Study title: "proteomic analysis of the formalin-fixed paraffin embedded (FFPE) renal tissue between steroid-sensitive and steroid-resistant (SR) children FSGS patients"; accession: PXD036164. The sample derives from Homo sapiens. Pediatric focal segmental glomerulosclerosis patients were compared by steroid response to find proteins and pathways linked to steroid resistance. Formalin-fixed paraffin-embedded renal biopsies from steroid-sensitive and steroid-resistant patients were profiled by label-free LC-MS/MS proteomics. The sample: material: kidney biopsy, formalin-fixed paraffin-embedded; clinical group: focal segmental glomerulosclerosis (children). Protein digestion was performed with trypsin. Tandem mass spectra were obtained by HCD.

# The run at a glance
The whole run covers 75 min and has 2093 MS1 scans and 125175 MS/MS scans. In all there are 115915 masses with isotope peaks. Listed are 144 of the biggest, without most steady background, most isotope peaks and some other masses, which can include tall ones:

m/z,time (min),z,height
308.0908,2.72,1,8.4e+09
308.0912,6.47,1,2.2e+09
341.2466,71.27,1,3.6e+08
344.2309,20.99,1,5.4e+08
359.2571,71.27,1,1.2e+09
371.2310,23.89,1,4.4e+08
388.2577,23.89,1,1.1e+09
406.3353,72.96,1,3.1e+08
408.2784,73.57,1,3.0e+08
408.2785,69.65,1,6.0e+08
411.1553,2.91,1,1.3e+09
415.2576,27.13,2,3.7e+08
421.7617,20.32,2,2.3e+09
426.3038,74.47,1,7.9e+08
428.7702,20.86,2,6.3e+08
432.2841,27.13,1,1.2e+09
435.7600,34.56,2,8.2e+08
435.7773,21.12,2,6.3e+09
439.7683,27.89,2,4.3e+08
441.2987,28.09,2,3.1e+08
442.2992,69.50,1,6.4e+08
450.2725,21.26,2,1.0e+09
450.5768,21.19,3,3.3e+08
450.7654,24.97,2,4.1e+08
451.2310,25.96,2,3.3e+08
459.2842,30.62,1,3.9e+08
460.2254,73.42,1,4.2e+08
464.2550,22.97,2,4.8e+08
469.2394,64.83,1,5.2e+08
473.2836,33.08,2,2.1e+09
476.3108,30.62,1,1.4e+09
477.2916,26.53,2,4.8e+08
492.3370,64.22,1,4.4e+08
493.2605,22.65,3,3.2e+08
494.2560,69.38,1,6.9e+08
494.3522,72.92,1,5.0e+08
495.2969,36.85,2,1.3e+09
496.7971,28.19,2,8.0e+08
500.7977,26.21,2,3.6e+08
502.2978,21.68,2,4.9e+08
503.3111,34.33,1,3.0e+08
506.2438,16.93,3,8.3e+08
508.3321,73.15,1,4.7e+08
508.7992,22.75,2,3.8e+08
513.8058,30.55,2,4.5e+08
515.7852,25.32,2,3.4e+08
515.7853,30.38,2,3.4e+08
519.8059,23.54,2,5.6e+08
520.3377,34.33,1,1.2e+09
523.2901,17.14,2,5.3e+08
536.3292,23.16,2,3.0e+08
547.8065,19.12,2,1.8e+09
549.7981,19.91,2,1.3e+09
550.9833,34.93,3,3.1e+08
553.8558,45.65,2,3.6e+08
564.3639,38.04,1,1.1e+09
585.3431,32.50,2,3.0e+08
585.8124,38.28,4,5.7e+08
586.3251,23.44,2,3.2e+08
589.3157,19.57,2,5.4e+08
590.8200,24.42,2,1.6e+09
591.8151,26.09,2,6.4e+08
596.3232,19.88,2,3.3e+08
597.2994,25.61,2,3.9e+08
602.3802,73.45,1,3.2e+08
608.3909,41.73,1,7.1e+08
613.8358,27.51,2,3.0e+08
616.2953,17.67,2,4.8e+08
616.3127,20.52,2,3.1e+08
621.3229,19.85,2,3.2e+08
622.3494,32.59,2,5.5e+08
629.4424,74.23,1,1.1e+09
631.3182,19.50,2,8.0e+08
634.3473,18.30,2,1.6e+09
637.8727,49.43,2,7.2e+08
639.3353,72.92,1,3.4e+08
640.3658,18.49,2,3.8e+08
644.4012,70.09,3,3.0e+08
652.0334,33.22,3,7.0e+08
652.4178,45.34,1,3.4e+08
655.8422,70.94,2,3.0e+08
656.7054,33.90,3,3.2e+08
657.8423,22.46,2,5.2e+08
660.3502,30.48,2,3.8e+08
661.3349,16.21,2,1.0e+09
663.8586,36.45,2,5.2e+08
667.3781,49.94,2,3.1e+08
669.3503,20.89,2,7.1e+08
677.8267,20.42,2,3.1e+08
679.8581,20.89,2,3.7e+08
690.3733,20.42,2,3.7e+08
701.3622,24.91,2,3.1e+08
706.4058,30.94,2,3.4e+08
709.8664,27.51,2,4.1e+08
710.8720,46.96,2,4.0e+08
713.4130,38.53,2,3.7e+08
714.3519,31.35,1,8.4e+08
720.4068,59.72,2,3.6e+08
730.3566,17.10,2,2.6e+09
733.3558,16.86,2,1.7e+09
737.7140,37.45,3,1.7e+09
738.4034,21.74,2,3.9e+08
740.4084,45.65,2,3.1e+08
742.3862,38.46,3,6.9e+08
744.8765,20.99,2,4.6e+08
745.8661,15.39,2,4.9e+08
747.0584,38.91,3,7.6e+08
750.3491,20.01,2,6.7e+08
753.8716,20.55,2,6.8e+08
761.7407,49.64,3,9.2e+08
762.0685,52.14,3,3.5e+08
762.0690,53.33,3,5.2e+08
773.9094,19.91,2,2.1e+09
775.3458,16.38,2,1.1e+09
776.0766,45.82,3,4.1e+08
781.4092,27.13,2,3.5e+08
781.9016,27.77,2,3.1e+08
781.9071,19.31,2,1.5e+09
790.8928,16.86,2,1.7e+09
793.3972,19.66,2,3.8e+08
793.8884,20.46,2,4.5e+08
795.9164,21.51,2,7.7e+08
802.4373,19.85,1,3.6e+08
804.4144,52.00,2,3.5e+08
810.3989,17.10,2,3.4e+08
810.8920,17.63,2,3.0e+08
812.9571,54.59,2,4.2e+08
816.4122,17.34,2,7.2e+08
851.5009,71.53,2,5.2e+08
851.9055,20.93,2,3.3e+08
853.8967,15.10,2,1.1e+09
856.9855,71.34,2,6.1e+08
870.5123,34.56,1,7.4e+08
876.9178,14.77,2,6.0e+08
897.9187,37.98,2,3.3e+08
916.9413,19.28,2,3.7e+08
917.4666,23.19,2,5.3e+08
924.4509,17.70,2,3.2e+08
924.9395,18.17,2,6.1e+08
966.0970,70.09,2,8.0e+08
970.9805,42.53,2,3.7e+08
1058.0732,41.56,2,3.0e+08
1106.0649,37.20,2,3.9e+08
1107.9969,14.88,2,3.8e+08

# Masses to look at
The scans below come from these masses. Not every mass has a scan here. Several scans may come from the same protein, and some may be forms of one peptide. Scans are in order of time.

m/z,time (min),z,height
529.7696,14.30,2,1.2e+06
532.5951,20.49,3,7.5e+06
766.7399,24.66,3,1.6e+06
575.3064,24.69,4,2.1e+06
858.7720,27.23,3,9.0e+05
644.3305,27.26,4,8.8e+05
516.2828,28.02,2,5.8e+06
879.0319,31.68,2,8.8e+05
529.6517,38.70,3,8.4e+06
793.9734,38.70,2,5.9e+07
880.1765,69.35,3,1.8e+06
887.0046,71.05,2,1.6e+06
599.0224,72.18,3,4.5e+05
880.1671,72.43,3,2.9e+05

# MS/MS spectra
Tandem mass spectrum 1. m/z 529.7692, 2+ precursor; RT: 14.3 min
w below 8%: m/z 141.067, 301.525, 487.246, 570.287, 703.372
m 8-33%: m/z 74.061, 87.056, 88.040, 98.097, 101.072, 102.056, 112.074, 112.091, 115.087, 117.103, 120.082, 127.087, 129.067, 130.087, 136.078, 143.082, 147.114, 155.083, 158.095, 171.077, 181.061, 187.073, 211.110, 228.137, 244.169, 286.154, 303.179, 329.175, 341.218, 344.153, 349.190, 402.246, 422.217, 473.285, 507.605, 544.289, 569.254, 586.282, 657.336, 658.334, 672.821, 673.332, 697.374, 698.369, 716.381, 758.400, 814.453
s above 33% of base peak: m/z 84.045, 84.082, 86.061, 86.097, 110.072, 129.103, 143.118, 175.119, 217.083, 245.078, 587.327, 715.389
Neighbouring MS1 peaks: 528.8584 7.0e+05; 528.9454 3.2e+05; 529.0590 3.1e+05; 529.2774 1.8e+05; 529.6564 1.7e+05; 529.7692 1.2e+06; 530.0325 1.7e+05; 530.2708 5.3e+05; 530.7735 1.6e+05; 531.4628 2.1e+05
Matches:
  DEVQNAVQR | confident, 99%
Protein: Collagen alpha-3(VI) chain (COL6A3, P12111)
Fragment annotation: 175.119: y1, 303.179: y2, 402.246: y3, 473.285: y4, 587.327: y5, 715.389: y6, 814.453: y7, 245.078: b2, 158.095: y1-17, 286.154: y2-17, 698.369: y6-17, 88.040: a1, 217.083: a2, 84.045: immonium E-18, 87.056: immonium N, 101.072: immonium Q, 102.056: immonium E

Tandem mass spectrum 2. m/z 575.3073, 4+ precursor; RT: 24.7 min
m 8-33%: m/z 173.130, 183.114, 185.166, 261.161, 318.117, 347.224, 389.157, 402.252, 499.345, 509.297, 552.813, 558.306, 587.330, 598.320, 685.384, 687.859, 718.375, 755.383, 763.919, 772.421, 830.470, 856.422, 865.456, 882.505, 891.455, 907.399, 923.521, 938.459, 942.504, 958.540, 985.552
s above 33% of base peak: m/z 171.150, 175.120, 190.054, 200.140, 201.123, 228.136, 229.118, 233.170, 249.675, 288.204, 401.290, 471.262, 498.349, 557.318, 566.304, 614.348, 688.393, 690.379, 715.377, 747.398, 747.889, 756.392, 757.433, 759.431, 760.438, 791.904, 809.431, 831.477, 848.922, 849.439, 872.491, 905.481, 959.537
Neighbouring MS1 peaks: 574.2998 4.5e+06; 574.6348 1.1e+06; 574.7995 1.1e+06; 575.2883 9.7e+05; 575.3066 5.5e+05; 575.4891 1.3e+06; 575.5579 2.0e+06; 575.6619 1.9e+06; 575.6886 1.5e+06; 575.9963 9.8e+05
Matches:
  VEFLLNAHSSK[Methyl]DEVQNAVQR | tentative, 50%
  VEFLLNAHSSKDE[Methyl]VQNAVQR | doubtful, 20%
  VEFLLNAHSSKD[Methyl]EVQNAVQR | doubtful, 15%
  anything else | doubtful, 15%
Protein: Collagen alpha-3(VI) chain (COL6A3, P12111)
Fragment annotation for the first candidate: 175.120: y1, 402.252: y3, 587.330: y5, 715.377: y6, 687.859: y12(2+), 756.392: y13(2+), 791.904: y14(2+), 848.922: y15(2+), 905.481: y16(2+), 229.118: b2, 856.422: b15(2+), 471.262: b4-18, 201.123: a2

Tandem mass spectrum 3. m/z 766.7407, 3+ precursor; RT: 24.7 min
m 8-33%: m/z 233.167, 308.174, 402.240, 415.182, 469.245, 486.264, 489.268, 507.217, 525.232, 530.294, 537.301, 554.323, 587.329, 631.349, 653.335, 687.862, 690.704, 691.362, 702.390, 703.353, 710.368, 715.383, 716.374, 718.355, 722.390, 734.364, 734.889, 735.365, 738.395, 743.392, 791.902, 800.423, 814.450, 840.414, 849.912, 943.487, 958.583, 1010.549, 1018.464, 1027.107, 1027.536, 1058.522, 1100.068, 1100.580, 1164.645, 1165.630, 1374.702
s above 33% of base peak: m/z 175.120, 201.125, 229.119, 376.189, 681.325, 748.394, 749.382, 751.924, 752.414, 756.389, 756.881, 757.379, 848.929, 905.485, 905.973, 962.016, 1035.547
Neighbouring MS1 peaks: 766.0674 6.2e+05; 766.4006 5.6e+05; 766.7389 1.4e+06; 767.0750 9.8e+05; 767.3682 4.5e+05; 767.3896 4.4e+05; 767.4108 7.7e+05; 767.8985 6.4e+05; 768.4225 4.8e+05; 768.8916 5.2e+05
Against scan 1, the neutral mass is about 1239.68 Da heavier. Recurring here: that scan's y1, y3, y5, y6 and y7.
Matches:
  VEFLLNAHSSK[Methyl]DEVQNAVQR | fairly confident, 85%
  anything else | doubtful, 15%
Protein: Collagen alpha-3(VI) chain (COL6A3, P12111)
Fragment annotation: 175.120: y1, 402.240: y3, 587.329: y5, 715.383: y6, 814.450: y7, 943.487: y8, 1058.522: y9, 1374.702: y12, 687.862: y12(2+), 756.389: y13(2+), 791.902: y14(2+), 848.929: y15(2+), 905.485: y16(2+), 962.016: y17(2+), 1035.547: y18(2+), 690.704: y18(3+), 1100.068: y19(2+), 229.119: b2, 376.189: b3, 489.268: b4, 840.414: y15-17(2+), 734.364: b13-17(2+), 201.125: a2

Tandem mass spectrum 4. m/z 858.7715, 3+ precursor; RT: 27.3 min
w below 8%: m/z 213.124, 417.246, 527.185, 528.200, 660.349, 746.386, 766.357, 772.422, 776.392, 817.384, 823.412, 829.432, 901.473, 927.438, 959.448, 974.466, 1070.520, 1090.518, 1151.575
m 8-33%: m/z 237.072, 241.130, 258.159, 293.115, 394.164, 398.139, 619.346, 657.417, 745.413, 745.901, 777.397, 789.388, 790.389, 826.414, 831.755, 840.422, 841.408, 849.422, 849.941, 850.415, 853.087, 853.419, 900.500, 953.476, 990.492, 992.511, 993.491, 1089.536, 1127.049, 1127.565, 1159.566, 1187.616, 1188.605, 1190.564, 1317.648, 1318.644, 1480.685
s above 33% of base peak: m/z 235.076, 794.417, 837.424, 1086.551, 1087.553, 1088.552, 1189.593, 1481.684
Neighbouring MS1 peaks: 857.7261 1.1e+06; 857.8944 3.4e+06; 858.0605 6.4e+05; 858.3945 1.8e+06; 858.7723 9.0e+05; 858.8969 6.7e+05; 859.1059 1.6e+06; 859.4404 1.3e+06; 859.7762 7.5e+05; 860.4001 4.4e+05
Matches:
  TRPEFYLNSYM[Oxidation]NK[Methyl]QDVVNAVR | doubtful, 35%
  anything else | leaning, 65%
Protein: Collagen alpha-3(VI) chain (COL6A3, P12111), if the peptide is right
Fragment annotation: 657.417: y6, 772.422: y7, 900.500: y8, 777.397: y13(2+), 258.159: b2, 959.448: b15(2+), 241.130: b2-17, 776.392: b6-18, 1090.518: b9-18, 853.087: precursor-17(3+), 853.419: precursor-17(3+) M+1

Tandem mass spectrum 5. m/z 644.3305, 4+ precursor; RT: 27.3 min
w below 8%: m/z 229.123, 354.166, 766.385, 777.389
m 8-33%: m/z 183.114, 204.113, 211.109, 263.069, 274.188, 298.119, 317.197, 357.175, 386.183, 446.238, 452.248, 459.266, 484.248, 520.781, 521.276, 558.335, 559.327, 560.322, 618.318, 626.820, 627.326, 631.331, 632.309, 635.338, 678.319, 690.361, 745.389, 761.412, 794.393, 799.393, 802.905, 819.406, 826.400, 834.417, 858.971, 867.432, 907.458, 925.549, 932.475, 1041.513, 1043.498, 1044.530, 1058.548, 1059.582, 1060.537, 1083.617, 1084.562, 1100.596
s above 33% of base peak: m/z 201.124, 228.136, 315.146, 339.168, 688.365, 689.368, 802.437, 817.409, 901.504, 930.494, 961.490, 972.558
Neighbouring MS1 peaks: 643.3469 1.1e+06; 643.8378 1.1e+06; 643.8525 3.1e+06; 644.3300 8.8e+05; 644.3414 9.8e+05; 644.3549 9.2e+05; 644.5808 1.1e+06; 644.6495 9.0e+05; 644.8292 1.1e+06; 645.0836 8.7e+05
Matches:
  TRPEFYLNSYM[Oxidation]NK[Methyl]QDVVNAVR | doubtful, 30%
  TRPEFYLNSYM[Oxidation]NKQD[Methyl]VVNAVR | doubtful, 10%
  anything else | tentative, 60%
Protein: Collagen alpha-3(VI) chain (COL6A3, P12111), if the peptide is right
Fragment annotation for the first candidate: 274.188: y2, 459.266: y4, 558.335: y5, 777.389: y13(2+), 834.417: y14(2+), 484.248: b4, 631.331: b5, 794.393: b6, 907.458: b7, 745.389: y13-64(2+), 766.385: a6

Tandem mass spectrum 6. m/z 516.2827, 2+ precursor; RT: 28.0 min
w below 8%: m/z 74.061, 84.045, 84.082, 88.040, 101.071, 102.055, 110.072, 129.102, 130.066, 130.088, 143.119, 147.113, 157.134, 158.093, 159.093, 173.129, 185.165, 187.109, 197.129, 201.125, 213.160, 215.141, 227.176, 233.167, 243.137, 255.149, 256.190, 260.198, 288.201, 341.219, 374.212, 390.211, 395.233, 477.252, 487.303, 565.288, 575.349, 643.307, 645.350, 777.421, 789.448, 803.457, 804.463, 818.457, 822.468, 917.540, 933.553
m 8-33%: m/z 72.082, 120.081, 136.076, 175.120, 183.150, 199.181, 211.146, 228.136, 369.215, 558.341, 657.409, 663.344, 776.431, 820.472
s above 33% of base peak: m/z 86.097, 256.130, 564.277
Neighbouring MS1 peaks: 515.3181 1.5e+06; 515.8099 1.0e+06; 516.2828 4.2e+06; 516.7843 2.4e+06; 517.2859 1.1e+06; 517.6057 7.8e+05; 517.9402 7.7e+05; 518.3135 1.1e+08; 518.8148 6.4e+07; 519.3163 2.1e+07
Matches:
  [Formyl]-NILVSSAGSR | fairly confident, 90%
Protein: Collagen alpha-3(VI) chain (COL6A3, P12111)
Fragment annotation: 175.120: y1, 390.211: y4, 564.277: y6, 663.344: y7, 776.431: y8, 256.130: b2, 369.215: b3, 158.093: y1-17, 228.136: a2, 341.219: a3, 185.165: LV-28 internal, 187.109: VS internal, 199.181: IL-28 internal, 213.160: LV internal, 227.176: IL internal, 72.082: immonium V, 86.097: immonium L/I

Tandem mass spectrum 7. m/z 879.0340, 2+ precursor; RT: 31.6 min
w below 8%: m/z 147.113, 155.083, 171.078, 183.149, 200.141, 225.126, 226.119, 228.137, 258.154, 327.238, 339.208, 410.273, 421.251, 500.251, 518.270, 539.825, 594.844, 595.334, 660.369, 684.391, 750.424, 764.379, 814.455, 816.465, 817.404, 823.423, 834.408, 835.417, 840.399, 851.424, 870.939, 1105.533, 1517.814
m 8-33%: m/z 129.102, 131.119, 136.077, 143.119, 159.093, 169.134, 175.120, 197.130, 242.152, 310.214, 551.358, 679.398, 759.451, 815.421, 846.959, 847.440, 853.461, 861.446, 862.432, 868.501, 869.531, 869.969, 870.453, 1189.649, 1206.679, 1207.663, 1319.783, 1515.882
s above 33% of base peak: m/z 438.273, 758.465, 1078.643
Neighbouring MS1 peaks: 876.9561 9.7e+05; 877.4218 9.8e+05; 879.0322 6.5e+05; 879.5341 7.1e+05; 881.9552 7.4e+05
Matches:
  LQPVLQPLPSPGVGGK[Methyl]R | doubtful, 35%
  anything else | leaning, 65%
Protein: Collagen alpha-3(VI) chain (COL6A3, P12111), if the peptide is right
Fragment annotation: 175.120: y1, 868.501: y9, 1078.643: y11, 539.825: y11(2+), 1319.783: y13, 1515.882: y15, 758.465: y15(2+), 242.152: b2, 339.208: b3, 438.273: b4, 551.358: b5, 594.844: y12-18(2+), 595.334: y12-17(2+), 225.126: b2-17, 421.251: b4-17, 759.451: b7-17, 155.083: PG internal, 169.134: PV-28 internal, 197.130: PV internal, 200.141: GK[Methyl] internal, 226.119: QP internal, 310.214: PVL internal

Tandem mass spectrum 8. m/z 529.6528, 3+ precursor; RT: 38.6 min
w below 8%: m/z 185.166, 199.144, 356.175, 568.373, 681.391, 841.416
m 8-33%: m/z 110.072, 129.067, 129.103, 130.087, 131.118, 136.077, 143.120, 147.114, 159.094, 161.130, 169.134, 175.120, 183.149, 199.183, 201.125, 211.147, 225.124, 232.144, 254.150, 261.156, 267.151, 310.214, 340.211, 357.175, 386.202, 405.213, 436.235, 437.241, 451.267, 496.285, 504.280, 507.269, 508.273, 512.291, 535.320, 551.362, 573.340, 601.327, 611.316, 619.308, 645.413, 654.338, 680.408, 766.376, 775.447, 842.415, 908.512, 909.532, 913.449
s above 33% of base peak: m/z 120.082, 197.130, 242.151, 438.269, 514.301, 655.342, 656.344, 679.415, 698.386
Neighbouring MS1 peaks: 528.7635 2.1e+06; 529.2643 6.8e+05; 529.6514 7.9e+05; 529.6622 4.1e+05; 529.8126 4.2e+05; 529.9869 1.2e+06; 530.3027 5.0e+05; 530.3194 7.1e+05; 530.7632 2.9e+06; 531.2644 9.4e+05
Matches:
  LQPVLQPLPSPGVGGK | confident, 99%
Protein: Collagen alpha-3(VI) chain (COL6A3, P12111)
Fragment annotation: 147.114: y1, 261.156: y3, 514.301: y6, 601.327: y7, 698.386: y8, 908.512: y10, 242.151: b2, 438.269: b4, 551.362: b5, 679.415: b6, 129.103: y1-18, 130.087: y1-17, 225.124: b2-17, 254.150: PGV internal, 310.214: PVL internal

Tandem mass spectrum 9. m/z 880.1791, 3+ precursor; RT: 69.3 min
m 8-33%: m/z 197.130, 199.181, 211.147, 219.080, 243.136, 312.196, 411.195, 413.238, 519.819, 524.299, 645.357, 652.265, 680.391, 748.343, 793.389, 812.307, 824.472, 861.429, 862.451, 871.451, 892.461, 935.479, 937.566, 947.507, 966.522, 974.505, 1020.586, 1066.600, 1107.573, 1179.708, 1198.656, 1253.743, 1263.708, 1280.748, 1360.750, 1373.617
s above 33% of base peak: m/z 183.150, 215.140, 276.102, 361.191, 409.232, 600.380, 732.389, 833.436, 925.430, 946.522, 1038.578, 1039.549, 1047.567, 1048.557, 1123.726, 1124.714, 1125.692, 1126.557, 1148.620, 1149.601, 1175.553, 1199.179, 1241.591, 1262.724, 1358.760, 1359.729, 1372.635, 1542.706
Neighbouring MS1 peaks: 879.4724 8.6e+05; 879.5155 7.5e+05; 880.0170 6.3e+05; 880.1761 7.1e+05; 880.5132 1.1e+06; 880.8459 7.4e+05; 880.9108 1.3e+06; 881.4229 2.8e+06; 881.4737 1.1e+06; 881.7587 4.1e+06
Matches:
  ELPSLE[Methyl]QK[Methyl]LLTPITTLTSEQIQK | doubtful, 30%
  anything else | leaning, 70%
Protein: Collagen alpha-3(VI) chain (COL6A3, P12111), if the peptide is right
Fragment annotation: 645.357: y5, 732.389: y6, 833.436: y7, 946.522: y8, 1047.567: y9, 1148.620: y10, 1358.760: y12, 243.136: b2, 1179.708: b10, 1280.748: b11, 1262.724: b11-18, 1263.708: b11-17, 680.391: b12-18(2+), 215.140: a2, 312.196: a3, 413.238: TPIT internal

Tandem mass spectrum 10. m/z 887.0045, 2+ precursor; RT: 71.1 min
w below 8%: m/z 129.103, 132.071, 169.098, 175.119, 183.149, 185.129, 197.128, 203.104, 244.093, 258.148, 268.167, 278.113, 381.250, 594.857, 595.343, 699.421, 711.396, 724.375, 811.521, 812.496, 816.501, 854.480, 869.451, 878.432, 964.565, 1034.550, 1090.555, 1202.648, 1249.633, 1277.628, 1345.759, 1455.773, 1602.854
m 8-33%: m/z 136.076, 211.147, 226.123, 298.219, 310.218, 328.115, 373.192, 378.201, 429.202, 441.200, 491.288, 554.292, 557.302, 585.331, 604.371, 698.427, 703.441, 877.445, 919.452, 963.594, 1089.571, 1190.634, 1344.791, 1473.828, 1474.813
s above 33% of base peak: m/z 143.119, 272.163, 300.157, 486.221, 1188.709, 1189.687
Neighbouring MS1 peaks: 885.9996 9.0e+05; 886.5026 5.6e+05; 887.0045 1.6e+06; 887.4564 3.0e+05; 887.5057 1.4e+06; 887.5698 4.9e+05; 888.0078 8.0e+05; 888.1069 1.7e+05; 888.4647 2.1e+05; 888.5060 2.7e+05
Matches:
  [Carbamidomethyl]-IEEGVPQFLVLISSGK | leaning, 65%
  IE[Carbamidomethyl]EGVPQFLVLISSGK | doubtful, 5%
  anything else | doubtful, 30%
Protein: Collagen alpha-3(VI) chain (COL6A3, P12111), if the peptide is right
Fragment annotation for the first candidate: 378.201: y4, 491.288: y5, 604.371: y6, 703.441: y7, 963.594: y9, 1188.709: y11, 594.857: y11(2+), 1344.791: y13, 1473.828: y14, 300.157: b2, 429.202: b3, 486.221: b4, 129.103: y1-18, 143.119: a1, 272.163: a2, 197.128: VP internal, 373.192: PQF internal, 698.427: PQFLVL internal

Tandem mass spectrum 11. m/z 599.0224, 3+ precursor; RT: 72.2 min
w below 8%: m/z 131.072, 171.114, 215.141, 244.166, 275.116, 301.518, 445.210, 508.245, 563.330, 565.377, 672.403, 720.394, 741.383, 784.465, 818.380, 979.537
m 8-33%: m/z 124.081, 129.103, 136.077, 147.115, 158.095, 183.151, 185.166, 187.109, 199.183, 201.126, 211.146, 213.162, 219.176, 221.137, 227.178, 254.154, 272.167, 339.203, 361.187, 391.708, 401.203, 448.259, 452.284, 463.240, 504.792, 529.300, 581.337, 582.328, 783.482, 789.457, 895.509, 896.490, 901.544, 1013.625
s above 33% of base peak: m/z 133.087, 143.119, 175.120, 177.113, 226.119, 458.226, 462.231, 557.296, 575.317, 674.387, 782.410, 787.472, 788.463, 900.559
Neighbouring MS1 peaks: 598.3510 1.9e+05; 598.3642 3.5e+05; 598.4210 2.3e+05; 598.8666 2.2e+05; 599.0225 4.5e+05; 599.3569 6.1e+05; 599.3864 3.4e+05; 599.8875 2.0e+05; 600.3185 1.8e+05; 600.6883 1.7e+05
Matches:
  [Carbamidomethyl]-ITEGVPQLLIVLTADR | leaning, 70%
  anything else | doubtful, 30%
Protein: Collagen alpha-3(VI) chain (COL6A3, P12111), if the peptide is right
Fragment annotation: 175.120: y1, 361.187: y3, 462.231: y4, 575.317: y5, 674.387: y6, 787.472: y7, 900.559: y8, 171.114: b1, 401.203: b3, 458.226: b4, 557.296: b5, 782.410: b7, 158.095: y1-17, 445.210: y4-17, 254.154: b2-18, 143.119: a1, 244.166: a2, 529.300: a5, 185.166: IV-28 internal, 199.183: LL-28 internal, 213.162: IV internal, 215.141: LT internal, 226.119: PQ internal, 227.178: LL internal, 339.203: PQL internal, 565.377: PQLLI internal

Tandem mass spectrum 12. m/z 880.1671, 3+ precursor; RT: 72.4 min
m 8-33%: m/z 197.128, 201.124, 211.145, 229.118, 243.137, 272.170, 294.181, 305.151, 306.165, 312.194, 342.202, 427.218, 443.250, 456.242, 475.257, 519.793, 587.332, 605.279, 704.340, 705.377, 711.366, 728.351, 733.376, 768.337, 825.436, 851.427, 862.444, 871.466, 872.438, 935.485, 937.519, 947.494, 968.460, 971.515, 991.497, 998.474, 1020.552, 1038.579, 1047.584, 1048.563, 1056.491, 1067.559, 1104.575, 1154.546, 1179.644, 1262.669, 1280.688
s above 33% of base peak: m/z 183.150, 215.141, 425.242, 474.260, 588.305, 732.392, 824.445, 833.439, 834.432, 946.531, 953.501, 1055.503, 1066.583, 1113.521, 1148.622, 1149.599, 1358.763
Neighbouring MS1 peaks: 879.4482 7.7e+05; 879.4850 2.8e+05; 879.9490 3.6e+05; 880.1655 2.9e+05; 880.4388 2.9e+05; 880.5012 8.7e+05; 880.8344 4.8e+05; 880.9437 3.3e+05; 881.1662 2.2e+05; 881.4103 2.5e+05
Matches:
  ELPSLEQK[Formyl]LLTPITTLTSEQIQK | fairly confident, 90%
Protein: Collagen alpha-3(VI) chain (COL6A3, P12111)
Fragment annotation: 732.392: y6, 833.439: y7, 946.531: y8, 1047.584: y9, 1148.622: y10, 1358.763: y12, 243.137: b2, 427.218: b4, 953.501: b8, 1066.583: b9, 1179.644: b10, 1280.688: b11, 935.485: b8-18, 1048.563: b9-18, 215.141: a2, 312.194: a3, 711.366: PSLEQK[Formyl] internal

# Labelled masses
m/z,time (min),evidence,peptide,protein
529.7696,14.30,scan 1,DEVQNAVQR,COL6A3
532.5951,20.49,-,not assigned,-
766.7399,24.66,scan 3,VEFLLNAHSSK[Methyl]DEVQNAVQR,COL6A3
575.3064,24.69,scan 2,VEFLLNAHSSK[Methyl]DEVQNAVQR (site uncertain),COL6A3
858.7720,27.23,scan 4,TRPEFYLNSYM[Oxidation]NK[Methyl]QDVVNAVR (only a guess),"COL6A3, if the peptide is right"
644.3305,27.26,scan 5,TRPEFYLNSYM[Oxidation]NK[Methyl]QDVVNAVR (only a guess),"COL6A3, if the peptide is right"
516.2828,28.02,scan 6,[Formyl]-NILVSSAGSR,COL6A3
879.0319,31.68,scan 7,LQPVLQPLPSPGVGGK[Methyl]R (only a guess),"COL6A3, if the peptide is right"
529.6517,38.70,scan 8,LQPVLQPLPSPGVGGK,COL6A3
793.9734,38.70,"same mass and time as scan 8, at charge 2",LQPVLQPLPSPGVGGK,COL6A3
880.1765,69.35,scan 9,ELPSLE[Methyl]QK[Methyl]LLTPITTLTSEQIQK (only a guess),"COL6A3, if the peptide is right"
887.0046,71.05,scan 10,[Carbamidomethyl]-IEEGVPQFLVLISSGK (uncertain),"COL6A3, if the peptide is right"
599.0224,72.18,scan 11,[Carbamidomethyl]-ITEGVPQLLIVLTADR (uncertain),"COL6A3, if the peptide is right"
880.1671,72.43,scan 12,ELPSLEQK[Formyl]LLTPITTLTSEQIQK,COL6A3

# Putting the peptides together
- Scans 1, 2, 3, 6, 8 and 12: 5 peptides of Collagen alpha-3(VI) chain (COL6A3, P12111). These scans cover residues 1118-1127, 1216-1231, 1282-1301 and 1396-1418 of its 3177 residues. Scans 4, 5, 7, 9, 10 and 11 may belong here too.